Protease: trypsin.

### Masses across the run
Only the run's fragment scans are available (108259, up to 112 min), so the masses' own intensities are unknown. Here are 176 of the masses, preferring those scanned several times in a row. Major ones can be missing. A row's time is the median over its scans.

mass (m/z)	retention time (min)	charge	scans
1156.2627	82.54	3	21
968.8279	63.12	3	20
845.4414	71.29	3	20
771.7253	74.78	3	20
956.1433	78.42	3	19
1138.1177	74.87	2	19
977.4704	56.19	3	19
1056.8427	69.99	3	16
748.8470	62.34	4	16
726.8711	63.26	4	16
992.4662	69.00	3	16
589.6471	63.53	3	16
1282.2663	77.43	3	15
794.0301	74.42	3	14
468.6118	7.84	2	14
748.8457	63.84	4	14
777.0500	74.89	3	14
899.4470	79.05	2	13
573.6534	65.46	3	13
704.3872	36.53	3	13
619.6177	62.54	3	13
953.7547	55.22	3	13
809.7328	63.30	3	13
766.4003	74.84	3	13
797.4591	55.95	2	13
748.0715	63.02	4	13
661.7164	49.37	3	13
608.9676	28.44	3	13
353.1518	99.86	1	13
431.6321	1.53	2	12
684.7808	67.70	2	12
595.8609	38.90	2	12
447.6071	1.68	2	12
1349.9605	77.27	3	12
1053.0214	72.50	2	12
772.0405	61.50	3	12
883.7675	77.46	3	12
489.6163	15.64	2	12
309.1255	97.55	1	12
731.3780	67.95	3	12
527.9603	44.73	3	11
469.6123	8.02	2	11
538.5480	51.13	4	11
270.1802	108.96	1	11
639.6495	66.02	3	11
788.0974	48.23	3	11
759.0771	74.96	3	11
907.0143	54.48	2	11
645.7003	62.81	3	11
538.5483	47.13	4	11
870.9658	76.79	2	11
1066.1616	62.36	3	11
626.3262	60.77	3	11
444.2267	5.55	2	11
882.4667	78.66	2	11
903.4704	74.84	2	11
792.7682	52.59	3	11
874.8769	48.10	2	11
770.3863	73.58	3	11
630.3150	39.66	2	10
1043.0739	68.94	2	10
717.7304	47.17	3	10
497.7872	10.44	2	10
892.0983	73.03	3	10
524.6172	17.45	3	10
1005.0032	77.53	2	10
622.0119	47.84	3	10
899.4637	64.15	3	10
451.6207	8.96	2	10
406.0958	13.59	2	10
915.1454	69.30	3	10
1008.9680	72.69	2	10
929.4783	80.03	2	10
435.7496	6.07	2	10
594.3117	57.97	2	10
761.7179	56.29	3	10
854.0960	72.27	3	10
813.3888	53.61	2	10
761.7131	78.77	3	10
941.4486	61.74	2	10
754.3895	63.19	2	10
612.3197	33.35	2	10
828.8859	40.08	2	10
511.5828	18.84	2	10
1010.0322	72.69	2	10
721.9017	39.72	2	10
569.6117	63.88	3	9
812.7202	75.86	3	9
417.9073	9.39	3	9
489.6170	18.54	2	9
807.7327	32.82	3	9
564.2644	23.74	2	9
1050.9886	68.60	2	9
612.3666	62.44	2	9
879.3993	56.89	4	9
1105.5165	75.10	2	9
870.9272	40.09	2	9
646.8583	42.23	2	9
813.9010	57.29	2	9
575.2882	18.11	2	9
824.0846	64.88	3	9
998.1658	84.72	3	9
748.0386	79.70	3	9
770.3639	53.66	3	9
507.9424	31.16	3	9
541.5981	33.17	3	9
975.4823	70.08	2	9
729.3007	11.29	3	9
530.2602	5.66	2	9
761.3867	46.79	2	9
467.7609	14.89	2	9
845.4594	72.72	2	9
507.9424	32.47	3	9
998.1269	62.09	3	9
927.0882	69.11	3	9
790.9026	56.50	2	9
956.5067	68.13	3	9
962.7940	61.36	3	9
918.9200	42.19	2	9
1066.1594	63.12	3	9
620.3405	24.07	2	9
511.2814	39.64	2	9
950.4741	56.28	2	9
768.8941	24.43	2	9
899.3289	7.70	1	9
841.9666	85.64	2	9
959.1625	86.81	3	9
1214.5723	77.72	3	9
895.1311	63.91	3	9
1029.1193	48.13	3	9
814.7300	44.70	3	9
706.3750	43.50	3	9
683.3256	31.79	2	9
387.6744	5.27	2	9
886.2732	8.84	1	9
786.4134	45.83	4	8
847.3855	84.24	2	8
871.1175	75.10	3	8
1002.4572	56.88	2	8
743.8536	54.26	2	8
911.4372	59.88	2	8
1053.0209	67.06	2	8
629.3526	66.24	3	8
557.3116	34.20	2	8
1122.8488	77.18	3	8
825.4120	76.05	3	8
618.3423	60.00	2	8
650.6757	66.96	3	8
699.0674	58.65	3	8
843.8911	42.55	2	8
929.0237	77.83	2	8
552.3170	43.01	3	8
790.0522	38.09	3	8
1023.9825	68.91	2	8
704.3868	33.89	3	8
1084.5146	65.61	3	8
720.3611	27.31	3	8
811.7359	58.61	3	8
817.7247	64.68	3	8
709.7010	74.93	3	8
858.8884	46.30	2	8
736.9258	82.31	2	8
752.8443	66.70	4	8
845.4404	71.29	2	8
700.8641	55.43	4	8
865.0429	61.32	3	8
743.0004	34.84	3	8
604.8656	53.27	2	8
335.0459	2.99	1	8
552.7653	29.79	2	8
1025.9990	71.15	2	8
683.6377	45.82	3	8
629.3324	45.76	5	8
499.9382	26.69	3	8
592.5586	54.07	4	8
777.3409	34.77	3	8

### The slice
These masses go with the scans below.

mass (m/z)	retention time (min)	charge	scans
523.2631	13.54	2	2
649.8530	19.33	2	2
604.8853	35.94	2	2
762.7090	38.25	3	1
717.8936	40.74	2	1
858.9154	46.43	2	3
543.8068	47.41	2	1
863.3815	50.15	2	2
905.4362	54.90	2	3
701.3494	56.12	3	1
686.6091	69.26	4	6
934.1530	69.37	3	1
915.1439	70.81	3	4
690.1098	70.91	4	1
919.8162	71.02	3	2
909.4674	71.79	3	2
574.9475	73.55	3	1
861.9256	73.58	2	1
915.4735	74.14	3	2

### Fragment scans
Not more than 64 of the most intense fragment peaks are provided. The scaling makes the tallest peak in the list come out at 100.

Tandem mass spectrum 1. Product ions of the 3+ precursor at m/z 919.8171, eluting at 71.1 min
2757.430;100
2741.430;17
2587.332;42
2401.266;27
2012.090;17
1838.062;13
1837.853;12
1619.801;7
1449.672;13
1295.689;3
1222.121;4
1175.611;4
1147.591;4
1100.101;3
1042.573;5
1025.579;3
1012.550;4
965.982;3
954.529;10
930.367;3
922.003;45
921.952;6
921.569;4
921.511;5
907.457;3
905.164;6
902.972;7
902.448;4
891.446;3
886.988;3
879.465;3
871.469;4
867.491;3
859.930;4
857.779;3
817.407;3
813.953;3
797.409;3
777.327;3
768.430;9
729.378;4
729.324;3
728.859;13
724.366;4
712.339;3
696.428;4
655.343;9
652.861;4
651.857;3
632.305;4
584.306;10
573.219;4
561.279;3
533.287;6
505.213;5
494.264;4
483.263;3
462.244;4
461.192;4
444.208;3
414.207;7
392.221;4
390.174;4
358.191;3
Top candidate: AVWGFNGTER[Methyl]PGAVYLASVLATHAQK
Est. probability: 0.40
Other possibilities: AVWGFNGTE[Methyl]RPGAVYLASVLATHAQK (0.35)
Too few site-determining ions to place the modification firmly.
Marked peaks (top candidate): 2757.430 (precursor) | 2587.332 (y24) | 2401.266 (y23) | 728.859 (b14²⁺) | 954.529 (y9) | 584.306 (y5) | 768.430 (y7) | 655.343 (y6) | 1619.801 (b15) | 414.207 (b4) | 505.213 (internal WGFN) | 902.448 (b17²⁺) | 1025.579 (y10) | 867.491 (y8) | 561.279 (b5) | 483.263 (y4)

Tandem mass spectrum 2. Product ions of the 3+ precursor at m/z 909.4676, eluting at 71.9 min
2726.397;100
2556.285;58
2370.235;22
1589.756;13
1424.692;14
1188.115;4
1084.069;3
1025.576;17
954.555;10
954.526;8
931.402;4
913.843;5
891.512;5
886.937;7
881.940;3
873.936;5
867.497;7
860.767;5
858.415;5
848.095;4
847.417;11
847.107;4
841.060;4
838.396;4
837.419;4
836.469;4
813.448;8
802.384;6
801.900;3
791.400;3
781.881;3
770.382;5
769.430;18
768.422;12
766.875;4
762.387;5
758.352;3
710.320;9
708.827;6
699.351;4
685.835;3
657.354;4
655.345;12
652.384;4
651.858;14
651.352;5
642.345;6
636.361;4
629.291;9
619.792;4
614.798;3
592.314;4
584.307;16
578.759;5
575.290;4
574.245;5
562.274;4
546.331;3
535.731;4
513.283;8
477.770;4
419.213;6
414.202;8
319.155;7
Top candidate: AVWGFN[Ammonia-loss]GTERPGAVYLASVLATHAQK
Est. probability: 0.35
Marked peaks: 2726.397 (precursor) | 2556.285 (y24) | 2370.235 (y23) | 1025.576 (y10) | 584.307 (y5) | 768.422 (y7) | 655.345 (y6) | 513.283 (y10²⁺) | 813.448 (y16²⁺) | 954.526 (y9) | 867.497 (y8) | 886.937 (b17²⁺) | 642.345 (y12-H2O²⁺) | 891.512 (y17²⁺) | 651.352 (y12²⁺) | 477.770 (y9²⁺) | 619.792 (b12-NH3²⁺)

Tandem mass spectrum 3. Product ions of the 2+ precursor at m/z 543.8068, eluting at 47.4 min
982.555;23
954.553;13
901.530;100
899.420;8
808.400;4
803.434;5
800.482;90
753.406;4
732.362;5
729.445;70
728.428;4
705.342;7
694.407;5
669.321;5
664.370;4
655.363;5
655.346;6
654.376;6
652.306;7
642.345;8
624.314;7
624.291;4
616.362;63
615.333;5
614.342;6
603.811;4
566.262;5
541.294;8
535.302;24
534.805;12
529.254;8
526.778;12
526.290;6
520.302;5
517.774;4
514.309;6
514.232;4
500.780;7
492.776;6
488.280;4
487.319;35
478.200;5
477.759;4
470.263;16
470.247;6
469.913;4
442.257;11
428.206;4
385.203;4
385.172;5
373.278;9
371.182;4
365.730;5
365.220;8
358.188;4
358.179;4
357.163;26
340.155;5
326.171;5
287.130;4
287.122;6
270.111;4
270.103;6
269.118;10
Top candidate: NATALENLLK
Est. probability: 0.99
Marked peaks: 901.530 (y8) | 800.482 (y7) | 729.445 (y6) | 616.362 (y5) | 487.319 (y4) | 954.553 (y9-H2O) | 534.805 (precursor-H2O²⁺) | 373.278 (y3) | 287.130 (b3)

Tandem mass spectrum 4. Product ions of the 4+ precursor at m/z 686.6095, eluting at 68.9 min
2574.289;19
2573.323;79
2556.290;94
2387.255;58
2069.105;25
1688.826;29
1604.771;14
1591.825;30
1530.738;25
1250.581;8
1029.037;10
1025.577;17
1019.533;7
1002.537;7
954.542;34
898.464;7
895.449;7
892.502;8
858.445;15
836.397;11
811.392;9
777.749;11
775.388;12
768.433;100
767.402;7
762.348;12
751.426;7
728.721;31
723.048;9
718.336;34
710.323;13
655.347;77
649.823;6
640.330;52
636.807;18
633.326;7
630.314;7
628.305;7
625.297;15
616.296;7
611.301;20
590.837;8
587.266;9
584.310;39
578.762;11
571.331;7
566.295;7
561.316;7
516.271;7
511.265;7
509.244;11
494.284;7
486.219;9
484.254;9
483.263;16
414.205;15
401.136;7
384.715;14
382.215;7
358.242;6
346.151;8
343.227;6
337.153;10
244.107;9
Top candidate: AVWGFNGTERPGAVYLASVLATHAQK
Est. probability: 0.90
Marked peaks: 768.433 (y7) | 2556.290 (y24-NH3) | 2573.323 (y24) | 655.347 (y6) | 2387.255 (y23) | 584.310 (y5) | 954.542 (y9) | 2069.105 (y20) | 636.807 (b12²⁺) | 1025.577 (y10) | 483.263 (y4) | 858.445 (y24³⁺) | 384.715 (y7²⁺) | 244.107 (internal WG) | 895.449 (b17²⁺) | 561.316 (y11-NH3²⁺) | 566.295 (y5-H2O) | 628.305 (b12-NH3²⁺)

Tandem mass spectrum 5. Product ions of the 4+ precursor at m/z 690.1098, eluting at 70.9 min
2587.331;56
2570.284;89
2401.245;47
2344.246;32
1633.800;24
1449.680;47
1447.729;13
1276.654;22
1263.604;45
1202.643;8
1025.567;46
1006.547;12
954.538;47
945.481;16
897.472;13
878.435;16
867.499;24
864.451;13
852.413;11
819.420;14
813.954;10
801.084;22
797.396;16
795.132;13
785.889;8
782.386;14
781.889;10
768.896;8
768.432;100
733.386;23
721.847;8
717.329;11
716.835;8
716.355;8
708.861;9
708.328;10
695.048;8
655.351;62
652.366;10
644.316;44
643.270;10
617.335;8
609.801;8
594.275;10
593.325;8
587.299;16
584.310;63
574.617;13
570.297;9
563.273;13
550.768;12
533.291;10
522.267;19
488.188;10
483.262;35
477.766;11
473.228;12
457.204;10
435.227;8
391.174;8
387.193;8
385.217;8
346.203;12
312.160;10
Top candidate: AVWGFNGTER[Methyl]PGAVYLASVLATHAQK
Est. probability: 0.15
Other possibilities: AVWGFNGTE[Methyl]RPGAVYLASVLATHAQK (0.15)
Too few site-determining ions to place the modification firmly.
Marked peaks (top candidate): 768.432 (y7) | 2570.284 (y24-NH3) | 584.310 (y5) | 655.351 (y6) | 2587.331 (y24) | 954.538 (y9) | 2401.245 (y23) | 1025.567 (y10) | 483.262 (y4) | 2344.246 (y22) | 867.499 (y8) | 801.084 (y23³⁺) | 346.203 (y3) | 477.766 (y9²⁺) | 391.174 (internal WGF) | 695.048 (y20³⁺)

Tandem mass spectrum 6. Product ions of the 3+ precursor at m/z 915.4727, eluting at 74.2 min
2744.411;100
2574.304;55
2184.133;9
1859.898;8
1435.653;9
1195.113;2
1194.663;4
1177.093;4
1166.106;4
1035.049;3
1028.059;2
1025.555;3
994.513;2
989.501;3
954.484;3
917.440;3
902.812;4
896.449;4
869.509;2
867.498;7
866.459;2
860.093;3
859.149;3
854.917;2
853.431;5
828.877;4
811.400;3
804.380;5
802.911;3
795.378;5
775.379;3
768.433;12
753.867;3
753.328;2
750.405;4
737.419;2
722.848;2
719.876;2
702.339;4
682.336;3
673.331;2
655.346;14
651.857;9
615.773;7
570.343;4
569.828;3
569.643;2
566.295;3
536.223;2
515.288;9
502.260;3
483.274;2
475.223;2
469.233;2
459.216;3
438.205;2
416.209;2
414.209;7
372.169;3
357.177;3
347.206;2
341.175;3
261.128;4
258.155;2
Compared with scan 4, this peptide measures about 0.99 Da heavier. The peaks in common include that scan's y4, y6, y7 and y10. Moved by the same mass: that scan's y24 to 2574.304.
Top candidate: AVWGFN[Deamidated]GTERPGAVYLASVLATHAQK
Est. probability: 0.85
Marked peaks: 2744.411 (precursor) | 2574.304 (y24) | 655.346 (y6) | 768.433 (y7) | 2184.133 (y21) | 1859.898 (b18-H2O) | 867.498 (y8) | 414.209 (b4) | 795.378 (b15-NH3²⁺) | 1166.106 (y22²⁺) | 750.405 (y7-H2O) | 566.295 (y5-H2O) | 1035.049 (y20²⁺) | 569.828 (y11²⁺) | 1025.555 (y10) | 483.274 (y4) | 438.205 (internal THAQ)

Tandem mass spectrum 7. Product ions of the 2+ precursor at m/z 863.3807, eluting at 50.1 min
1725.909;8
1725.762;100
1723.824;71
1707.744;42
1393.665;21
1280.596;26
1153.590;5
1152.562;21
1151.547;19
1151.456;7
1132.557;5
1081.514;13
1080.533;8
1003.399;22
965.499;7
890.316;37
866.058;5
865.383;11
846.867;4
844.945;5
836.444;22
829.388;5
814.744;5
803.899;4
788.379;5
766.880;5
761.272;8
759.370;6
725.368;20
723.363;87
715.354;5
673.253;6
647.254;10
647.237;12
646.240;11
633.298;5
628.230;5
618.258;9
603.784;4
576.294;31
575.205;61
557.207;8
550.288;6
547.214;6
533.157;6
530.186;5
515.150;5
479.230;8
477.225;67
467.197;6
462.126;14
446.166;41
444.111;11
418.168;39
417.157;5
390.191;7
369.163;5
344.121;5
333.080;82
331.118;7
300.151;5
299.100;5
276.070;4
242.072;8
Top candidate: GC[Carbamidomethyl]DIEADEIFVSDGAK
Est. probability: 0.99
Marked peaks: 723.363 (y7) | 333.080 (b3) | 477.225 (y5) | 575.205 (b5) | 446.166 (b4) | 890.316 (b8) | 576.294 (y6) | 1280.596 (y12) | 1003.399 (b9) | 836.444 (y8) | 1393.665 (y13) | 1151.547 (y11) | 646.240 (b6) | 1080.533 (y10) | 761.272 (b7) | 557.207 (b5-H2O) | 390.191 (y4) | 965.499 (y9) | 547.214 (a5) | 628.230 (b6-H2O)

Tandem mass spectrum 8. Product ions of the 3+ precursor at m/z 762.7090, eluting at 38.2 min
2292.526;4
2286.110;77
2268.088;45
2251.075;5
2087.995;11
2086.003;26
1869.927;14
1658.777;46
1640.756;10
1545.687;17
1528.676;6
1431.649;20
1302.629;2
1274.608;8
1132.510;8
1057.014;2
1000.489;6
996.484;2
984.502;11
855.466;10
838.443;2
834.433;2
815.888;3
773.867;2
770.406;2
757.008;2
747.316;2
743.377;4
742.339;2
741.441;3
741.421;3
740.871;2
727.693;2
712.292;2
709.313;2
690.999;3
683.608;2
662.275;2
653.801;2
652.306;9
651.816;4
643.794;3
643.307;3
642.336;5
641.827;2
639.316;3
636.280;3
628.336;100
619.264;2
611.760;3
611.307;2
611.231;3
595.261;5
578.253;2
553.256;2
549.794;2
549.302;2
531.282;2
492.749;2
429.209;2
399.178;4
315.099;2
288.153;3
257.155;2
Top candidate: SLSESDQKEQGIENLPENLR
Est. probability: 0.99
Marked peaks: 628.336 (y5) | 2286.110 (precursor) | 1658.777 (b15) | 2086.003 (y18) | 1431.649 (b13) | 1545.687 (b14) | 1869.927 (y16) | 984.502 (y8) | 1640.756 (b15-H2O) | 855.466 (y7) | 1132.510 (b10) | 1274.608 (a12) | 1528.676 (b14-NH3) | 595.261 (b11²⁺) | 651.816 (b12²⁺) | 399.178 (b4-H2O) | 643.307 (b12-NH3²⁺) | 288.153 (b3) | 741.421 (y6) | 429.209 (b8-H2O²⁺) | 770.406 (y13²⁺) | 549.302 (y9²⁺) | 747.316 (b7) | 641.827 (y11²⁺) | 611.307 (y5-NH3) | 492.749 (y8²⁺) | 531.282 (y4) | 619.264 (b6) | 1302.629 (b12) | 834.433 (y14²⁺) | 838.443 (y7-NH3)

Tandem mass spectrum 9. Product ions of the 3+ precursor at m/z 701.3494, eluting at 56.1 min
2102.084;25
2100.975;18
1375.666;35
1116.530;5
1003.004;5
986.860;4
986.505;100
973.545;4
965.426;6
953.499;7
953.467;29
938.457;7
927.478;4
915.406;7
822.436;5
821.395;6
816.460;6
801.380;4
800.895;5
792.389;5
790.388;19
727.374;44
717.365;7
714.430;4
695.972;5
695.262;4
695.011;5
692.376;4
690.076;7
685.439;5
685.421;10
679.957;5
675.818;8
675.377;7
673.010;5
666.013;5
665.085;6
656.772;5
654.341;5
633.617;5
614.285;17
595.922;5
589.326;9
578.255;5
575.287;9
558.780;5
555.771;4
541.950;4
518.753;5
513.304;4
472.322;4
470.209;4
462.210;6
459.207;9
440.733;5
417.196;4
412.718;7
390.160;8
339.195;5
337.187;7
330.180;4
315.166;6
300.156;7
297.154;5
Top candidate: HLEAYIPEYPVGTADDIAK
Est. probability: 0.90
Marked peaks: 986.505 (y10) | 727.374 (b6) | 1375.666 (y13) | 953.467 (b8) | 790.388 (y8) | 614.285 (b5) | 575.287 (y11²⁺) | 300.156 (internal DIA) | 412.718 (b7²⁺) | 1116.530 (b9)

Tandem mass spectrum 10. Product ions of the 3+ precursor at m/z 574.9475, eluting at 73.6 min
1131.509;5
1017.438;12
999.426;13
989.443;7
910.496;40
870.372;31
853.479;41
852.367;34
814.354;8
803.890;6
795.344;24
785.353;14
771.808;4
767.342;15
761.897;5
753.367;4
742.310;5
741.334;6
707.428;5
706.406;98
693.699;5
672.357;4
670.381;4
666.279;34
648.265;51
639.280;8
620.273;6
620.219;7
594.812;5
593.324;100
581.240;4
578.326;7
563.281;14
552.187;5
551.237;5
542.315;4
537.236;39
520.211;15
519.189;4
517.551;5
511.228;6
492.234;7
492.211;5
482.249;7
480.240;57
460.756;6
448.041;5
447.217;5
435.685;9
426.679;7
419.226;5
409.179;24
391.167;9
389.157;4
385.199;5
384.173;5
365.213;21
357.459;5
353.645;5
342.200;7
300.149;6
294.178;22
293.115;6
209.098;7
Top candidate: EAAHEQFGFLLDAFK
Est. probability: 0.99
Marked peaks: 593.324 (y5) | 706.406 (y6) | 480.240 (y4) | 648.265 (b6-H2O) | 853.479 (y7) | 910.496 (y8) | 852.367 (b8-H2O) | 666.279 (b6) | 870.372 (b8) | 409.179 (b4) | 795.344 (b7-H2O) | 294.178 (y2) | 365.213 (y3) | 520.211 (b5-H2O) | 999.426 (b9-H2O) | 1017.438 (b9) | 391.167 (b4-H2O) | 435.685 (b8²⁺) | 989.443 (a9) | 426.679 (b8-H2O²⁺) | 342.200 (internal LLD) | 447.217 (internal LDAF) | 761.897 (y13²⁺) | 753.367 (y13-NH3²⁺)

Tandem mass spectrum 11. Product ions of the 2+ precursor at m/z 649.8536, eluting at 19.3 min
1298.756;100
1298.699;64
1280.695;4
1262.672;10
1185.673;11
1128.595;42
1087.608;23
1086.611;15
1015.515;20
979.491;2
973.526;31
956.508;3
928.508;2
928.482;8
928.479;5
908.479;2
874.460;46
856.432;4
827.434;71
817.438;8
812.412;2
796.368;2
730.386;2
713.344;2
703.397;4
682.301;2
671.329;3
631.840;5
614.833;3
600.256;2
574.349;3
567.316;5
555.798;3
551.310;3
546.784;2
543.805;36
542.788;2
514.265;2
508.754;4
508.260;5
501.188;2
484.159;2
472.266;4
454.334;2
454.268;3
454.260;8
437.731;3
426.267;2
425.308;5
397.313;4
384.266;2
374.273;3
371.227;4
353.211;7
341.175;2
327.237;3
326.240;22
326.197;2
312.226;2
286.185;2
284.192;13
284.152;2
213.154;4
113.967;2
Top candidate: AVISTPYTYKR
Est. probability: 0.99
Marked peaks: 827.434 (y6) | 1298.699 (precursor) | 1128.595 (y9) | 1015.515 (y8) | 284.192 (b3) | 928.482 (y7) | 353.211 (b4-H2O) | 508.260 (y8²⁺) | 567.316 (y4) | 371.227 (b4) | 454.268 (b5-H2O) | 555.798 (y9-H2O²⁺) | 551.310 (b6-H2O) | 730.386 (y5) | 286.185 (y2-NH3)
Further peaks fit a co-eluting peptide: VILVGNEEAVKK [z=2] - 326.240 (b3) | 374.273 (y3) | 425.308 (b4) | 574.349 (y5) | 703.397 (y6) | 817.438 (y7) | 874.460 (y8) | 973.526 (y9) | 1086.611 (y10)

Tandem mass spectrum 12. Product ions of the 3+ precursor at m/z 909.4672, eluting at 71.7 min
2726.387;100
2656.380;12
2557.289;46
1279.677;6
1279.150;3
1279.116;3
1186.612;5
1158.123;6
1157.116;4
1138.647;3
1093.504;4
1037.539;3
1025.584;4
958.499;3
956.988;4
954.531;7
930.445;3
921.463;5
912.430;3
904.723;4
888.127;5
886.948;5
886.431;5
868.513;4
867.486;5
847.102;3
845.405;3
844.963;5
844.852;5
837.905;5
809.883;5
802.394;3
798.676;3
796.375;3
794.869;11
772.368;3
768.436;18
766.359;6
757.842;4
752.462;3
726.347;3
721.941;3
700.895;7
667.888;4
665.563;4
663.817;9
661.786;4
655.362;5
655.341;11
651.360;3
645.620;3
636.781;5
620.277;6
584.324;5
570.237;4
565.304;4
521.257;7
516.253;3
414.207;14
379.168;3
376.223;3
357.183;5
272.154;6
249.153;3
Top candidate: AVWGFN[Ammonia-loss]GTERPGAVYLASVLATHAQK
Est. probability: 0.35
Marked peaks: 2726.387 (precursor) | 768.436 (y7) | 414.207 (b4) | 794.869 (b15²⁺) | 663.817 (b13²⁺) | 700.895 (y13²⁺) | 954.531 (y9) | 584.324 (y5) | 886.948 (b17²⁺) | 655.362 (y6) | 921.463 (b18-H2O²⁺) | 1025.584 (y10) | 1157.116 (y22²⁺) | 1138.647 (y11) | 651.360 (y12²⁺) | 930.445 (b18²⁺) | 376.223 (internal VYL)

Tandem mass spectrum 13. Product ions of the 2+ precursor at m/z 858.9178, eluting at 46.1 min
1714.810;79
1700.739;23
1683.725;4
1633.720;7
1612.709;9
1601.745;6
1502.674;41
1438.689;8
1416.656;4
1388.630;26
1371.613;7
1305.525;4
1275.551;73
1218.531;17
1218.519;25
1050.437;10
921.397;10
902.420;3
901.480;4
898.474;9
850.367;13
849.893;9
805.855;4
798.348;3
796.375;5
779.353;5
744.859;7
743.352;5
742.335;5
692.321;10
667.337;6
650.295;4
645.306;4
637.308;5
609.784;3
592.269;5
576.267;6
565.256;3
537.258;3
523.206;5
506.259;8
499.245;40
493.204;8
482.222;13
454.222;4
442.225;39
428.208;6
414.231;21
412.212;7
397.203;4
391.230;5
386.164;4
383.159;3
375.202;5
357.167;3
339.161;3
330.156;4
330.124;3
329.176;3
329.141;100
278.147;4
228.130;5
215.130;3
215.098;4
Top candidate: EVAGAIDC[Carbamidomethyl]PLVVEGC[Carbamidomethyl]K
Est. probability: 0.30
Marked peaks: 849.893 (precursor-H2O²⁺) | 493.204 (y4) | 744.859 (y14²⁺) | 428.208 (b5) | 592.269 (y5) | 901.480 (y8) | 645.306 (y11²⁺) | 339.161 (b4-H2O) | 798.348 (b8-H2O) | 357.167 (b4)

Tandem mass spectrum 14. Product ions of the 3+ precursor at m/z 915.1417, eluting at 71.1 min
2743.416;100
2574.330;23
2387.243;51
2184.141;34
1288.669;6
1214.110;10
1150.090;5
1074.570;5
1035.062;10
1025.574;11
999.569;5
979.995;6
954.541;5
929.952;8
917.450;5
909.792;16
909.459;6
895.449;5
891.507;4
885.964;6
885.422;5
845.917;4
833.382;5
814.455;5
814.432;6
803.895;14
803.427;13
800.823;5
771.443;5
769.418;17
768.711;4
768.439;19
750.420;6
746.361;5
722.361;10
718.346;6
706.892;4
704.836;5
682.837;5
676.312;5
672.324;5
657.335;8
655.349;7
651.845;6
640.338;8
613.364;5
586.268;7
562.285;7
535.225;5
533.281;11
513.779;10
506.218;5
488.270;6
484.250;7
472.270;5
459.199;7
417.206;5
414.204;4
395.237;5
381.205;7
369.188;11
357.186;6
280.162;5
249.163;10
Same neutral mass as scan 4, in a different charge state, but 2 min later. Recurring here: that scan's b17²⁺, y6, y7, y9, y10 and y23.
Top candidate: AVWGFNGTERPGAVYLASVLATHAQK
Est. probability: 0.90
Marked peaks: 2743.416 (precursor) | 2387.243 (y23) | 768.439 (y7) | 909.792 (precursor-NH3³⁺ isotope) | 1025.574 (y10) | 1035.062 (y20²⁺) | 929.952 (b18-H2O²⁺) | 484.250 (internal TERP) | 655.349 (y6) | 750.420 (y7-H2O) | 909.459 (precursor-NH3³⁺) | 979.995 (b19-NH3²⁺) | 357.186 (b3) | 954.541 (y9) | 672.324 (b13²⁺) | 833.382 (b8) | 895.449 (b17²⁺) | 891.507 (y17²⁺)

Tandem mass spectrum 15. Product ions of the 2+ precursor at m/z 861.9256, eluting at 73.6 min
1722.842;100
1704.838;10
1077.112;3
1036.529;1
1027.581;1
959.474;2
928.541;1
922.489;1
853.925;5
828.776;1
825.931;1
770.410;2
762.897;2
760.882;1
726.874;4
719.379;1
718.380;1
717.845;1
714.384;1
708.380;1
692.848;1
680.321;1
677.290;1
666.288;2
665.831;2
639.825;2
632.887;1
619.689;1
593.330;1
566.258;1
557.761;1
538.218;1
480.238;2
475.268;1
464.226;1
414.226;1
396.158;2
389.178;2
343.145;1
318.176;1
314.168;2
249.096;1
The same neutral mass as scan 10, at another charge and at about the same time. The peaks in common include that scan's b6, y4 and y5.
Top candidate: EAAHEQFGFLLDAFK
Est. probability: 0.90
Marked peaks: 1722.842 (precursor) | 666.288 (b6) | 480.238 (y4) | 593.330 (y5) | 717.845 (y12-NH3²⁺) | 538.218 (b5)

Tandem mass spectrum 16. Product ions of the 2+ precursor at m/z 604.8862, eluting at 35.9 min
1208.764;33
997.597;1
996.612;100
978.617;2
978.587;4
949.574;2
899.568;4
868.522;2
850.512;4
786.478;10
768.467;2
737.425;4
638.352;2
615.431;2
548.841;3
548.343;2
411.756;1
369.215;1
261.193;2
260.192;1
Top candidate: LVPLGDRVVLK
Est. probability: 0.99
Marked peaks: 996.612 (y9) | 1208.764 (precursor) | 786.478 (y7) | 899.568 (y8) | 850.512 (b8) | 548.343 (y10²⁺) | 949.574 (b9) | 768.467 (y7-H2O) | 260.192 (y2)

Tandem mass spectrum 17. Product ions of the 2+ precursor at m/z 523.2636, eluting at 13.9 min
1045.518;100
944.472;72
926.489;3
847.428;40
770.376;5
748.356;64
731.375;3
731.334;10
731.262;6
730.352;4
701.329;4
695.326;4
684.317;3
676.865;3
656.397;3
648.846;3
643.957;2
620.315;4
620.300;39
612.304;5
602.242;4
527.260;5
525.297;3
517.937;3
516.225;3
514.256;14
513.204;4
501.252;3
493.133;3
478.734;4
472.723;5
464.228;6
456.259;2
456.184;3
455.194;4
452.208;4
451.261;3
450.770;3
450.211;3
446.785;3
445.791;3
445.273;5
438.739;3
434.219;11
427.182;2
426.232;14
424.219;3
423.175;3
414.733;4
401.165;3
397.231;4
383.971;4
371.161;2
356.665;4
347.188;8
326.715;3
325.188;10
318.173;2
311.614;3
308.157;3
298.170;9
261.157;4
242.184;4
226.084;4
Top candidate: TPVQWSAEK
Est. probability: 0.99
Marked peaks: 1045.518 (precursor) | 944.472 (y8) | 748.356 (y6) | 847.428 (y7) | 620.300 (y5) | 426.232 (b4) | 514.256 (precursor-H2O²⁺) | 434.219 (y4) | 731.334 (y6-NH3) | 298.170 (b3) | 347.188 (y3) | 464.228 (y8-NH3²⁺) | 612.304 (b5) | 770.376 (b7) | 730.352 (y6-H2O) | 424.219 (y7²⁺)

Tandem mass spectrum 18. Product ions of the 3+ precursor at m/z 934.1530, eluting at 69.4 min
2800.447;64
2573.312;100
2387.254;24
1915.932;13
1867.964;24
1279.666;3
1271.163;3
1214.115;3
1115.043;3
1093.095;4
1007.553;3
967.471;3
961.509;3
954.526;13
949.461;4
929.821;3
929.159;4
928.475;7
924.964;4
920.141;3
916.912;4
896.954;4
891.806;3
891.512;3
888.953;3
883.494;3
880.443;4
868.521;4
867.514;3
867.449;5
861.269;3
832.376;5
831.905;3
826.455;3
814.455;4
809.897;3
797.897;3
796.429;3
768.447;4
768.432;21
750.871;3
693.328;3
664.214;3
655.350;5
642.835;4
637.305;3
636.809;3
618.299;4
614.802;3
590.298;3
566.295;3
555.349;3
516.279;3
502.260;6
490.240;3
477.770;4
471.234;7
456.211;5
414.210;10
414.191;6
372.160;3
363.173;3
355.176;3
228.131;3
Top candidate: [Carbamidomethyl]-AVWGFNGTERPGAVYLASVLATHAQK
Est. probability: 0.40
Marked peaks: 2573.312 (y24) | 2800.447 (precursor) | 2387.254 (y23) | 768.432 (y7) | 1915.932 (b18-H2O) | 954.526 (y9) | 414.210 (b3) | 928.475 (precursor-NH3³⁺) | 471.234 (b4) | 655.350 (y6) | 477.770 (y9²⁺) | 618.299 (b5) | 891.512 (y17²⁺) | 967.471 (b18²⁺) | 867.514 (y8) | 637.305 (b11²⁺ isotope) | 228.131 (b2) | 831.905 (b15²⁺) | 636.809 (b11²⁺) | 566.295 (y5-H2O) | 490.240 (internal VWGF) | 1007.553 (y10-H2O)

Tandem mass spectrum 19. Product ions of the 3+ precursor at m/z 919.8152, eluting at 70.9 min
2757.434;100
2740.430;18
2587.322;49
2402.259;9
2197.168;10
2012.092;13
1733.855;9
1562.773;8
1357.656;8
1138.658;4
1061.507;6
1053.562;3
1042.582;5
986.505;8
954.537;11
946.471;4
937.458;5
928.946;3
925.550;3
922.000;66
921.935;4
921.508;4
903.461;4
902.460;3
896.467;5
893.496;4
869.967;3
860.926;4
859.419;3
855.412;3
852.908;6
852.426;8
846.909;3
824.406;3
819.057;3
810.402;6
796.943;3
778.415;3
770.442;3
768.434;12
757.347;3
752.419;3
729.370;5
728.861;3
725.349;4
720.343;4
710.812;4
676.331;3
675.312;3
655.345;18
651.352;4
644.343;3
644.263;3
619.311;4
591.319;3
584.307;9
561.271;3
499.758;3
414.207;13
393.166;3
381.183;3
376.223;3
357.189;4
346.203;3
Top candidate: AVWGFNGTER[Methyl]PGAVYLASVLATHAQK
Est. probability: 0.45
Other possibilities: AVWGFNGTE[Methyl]RPGAVYLASVLATHAQK (0.40)
Too few site-determining ions to place the modification firmly.
Marked peaks (top candidate): 2757.434 (precursor) | 2587.322 (y24) | 655.345 (y6) | 414.207 (b4) | 768.434 (y7) | 954.537 (y9) | 2197.168 (y21) | 584.307 (y5) | 1357.656 (b13) | 986.505 (b19-H2O²⁺) | 810.402 (b15²⁺) | 937.458 (b18-NH3²⁺) | 357.189 (b3) | 720.343 (b14-NH3²⁺) | 1138.658 (y11) | 651.352 (y12²⁺) | 675.312 (b6) | 561.271 (b5) | 346.203 (y3) | 728.861 (b14²⁺) | 376.223 (internal VYL) | 902.460 (b17²⁺) | 381.183 (internal ATHA)

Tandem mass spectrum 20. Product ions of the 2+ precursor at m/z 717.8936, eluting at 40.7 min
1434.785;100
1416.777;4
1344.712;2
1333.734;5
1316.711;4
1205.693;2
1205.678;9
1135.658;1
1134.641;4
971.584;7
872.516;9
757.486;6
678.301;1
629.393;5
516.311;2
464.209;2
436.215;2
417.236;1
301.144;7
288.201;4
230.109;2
Top candidate: TQGYIDKLVELR
Est. probability: 0.99
Marked peaks: 1434.785 (precursor) | 872.516 (y7) | 757.486 (y6) | 1333.734 (y11) | 629.393 (y5) | 1316.711 (y11-NH3) | 288.201 (y2) | 1205.693 (y10) | 516.311 (y4) | 230.109 (b2) | 678.301 (b6)

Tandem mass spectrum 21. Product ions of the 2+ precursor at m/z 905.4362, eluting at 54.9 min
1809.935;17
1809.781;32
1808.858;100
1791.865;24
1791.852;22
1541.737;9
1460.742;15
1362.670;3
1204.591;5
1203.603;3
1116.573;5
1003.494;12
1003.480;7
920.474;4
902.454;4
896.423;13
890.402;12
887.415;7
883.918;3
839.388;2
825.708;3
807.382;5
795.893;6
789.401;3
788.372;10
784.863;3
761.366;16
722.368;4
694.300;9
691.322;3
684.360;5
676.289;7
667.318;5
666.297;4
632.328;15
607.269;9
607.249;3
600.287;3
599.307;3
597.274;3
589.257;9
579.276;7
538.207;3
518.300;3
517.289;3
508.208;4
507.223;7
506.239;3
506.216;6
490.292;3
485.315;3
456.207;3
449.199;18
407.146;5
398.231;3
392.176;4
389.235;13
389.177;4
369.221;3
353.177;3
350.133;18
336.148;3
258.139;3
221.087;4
Top candidate: GYEVGTSLLEEDQLEK
Est. probability: 0.99
Marked peaks: 449.199 (b4) | 350.133 (b3) | 761.366 (y6) | 1460.742 (y13) | 632.328 (y5) | 896.423 (precursor-H2O²⁺) | 389.235 (y3) | 1003.494 (y8) | 890.402 (y7) | 607.269 (b6) | 589.257 (b6-H2O) | 694.300 (b7) | 579.276 (a6) | 676.289 (b7-H2O) | 506.216 (b5) | 807.382 (b8) | 1116.573 (y9) | 920.474 (b9) | 722.368 (y13-NH3²⁺) | 902.454 (b9-H2O) | 221.087 (b2) | 258.139 (y2-H2O) | 1203.603 (y10) | 517.289 (y4)

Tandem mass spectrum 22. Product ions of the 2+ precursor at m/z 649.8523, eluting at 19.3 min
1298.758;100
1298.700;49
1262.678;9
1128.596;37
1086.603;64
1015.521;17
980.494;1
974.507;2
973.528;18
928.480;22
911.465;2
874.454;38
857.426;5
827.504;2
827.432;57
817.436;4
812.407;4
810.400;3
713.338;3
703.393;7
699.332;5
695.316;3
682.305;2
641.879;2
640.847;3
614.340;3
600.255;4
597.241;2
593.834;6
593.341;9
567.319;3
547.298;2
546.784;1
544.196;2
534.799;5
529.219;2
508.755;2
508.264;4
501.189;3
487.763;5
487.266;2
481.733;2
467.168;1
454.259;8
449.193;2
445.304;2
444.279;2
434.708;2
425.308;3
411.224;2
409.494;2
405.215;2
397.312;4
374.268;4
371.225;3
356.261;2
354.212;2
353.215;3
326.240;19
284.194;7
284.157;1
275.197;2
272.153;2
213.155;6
The same precursor as scan 11 and at about the same time. Shared peaks include scan 11's b3, b4, y4, y6, y7, y8, y8²⁺ and y9.
Top candidate: AVISTPYTYKR
Est. probability: 0.99
Marked peaks: 827.432 (y6) | 1298.700 (precursor) | 1128.596 (y9) | 928.480 (y7) | 1015.521 (y8) | 454.259 (b5-H2O) | 284.194 (b3) | 508.264 (y8²⁺) | 567.319 (y4) | 353.215 (b4-H2O) | 614.340 (y10²⁺) | 640.847 (precursor-H2O²⁺) | 371.225 (b4) | 810.400 (y6-NH3) | 405.215 (y6-H2O²⁺)
Further peaks fit a co-eluting peptide: VILVGNEEAVKK [z=2] - 326.240 (b3) | 425.308 (b4) | 703.393 (y6) | 817.436 (y7) | 874.454 (y8) | 973.528 (y9) | 1086.603 (y10)

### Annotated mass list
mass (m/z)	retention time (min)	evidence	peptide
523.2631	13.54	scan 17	TPVQWSAEK
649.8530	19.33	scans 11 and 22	AVISTPYTYKR
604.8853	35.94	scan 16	LVPLGDRVVLK
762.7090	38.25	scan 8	SLSESDQKEQGIENLPENLR
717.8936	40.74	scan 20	TQGYIDKLVELR
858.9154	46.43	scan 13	EVAGAIDC[Carbamidomethyl]PLVVEGC[Carbamidomethyl]K (only a guess)
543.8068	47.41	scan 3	NATALENLLK
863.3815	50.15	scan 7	GC[Carbamidomethyl]DIEADEIFVSDGAK
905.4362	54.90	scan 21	GYEVGTSLLEEDQLEK
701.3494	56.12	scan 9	HLEAYIPEYPVGTADDIAK
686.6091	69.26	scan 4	AVWGFNGTERPGAVYLASVLATHAQK
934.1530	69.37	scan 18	[Carbamidomethyl]-AVWGFNGTERPGAVYLASVLATHAQK (only a guess)
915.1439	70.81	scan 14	AVWGFNGTERPGAVYLASVLATHAQK
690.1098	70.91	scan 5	AVWGFNGTER[Methyl]PGAVYLASVLATHAQK (only a guess)
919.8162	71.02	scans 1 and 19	AVWGFNGTER[Methyl]PGAVYLASVLATHAQK (site uncertain)
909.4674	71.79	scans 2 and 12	AVWGFN[Ammonia-loss]GTERPGAVYLASVLATHAQK (only a guess)
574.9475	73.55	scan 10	EAAHEQFGFLLDAFK
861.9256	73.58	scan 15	EAAHEQFGFLLDAFK
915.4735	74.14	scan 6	AVWGFN[Deamidated]GTERPGAVYLASVLATHAQK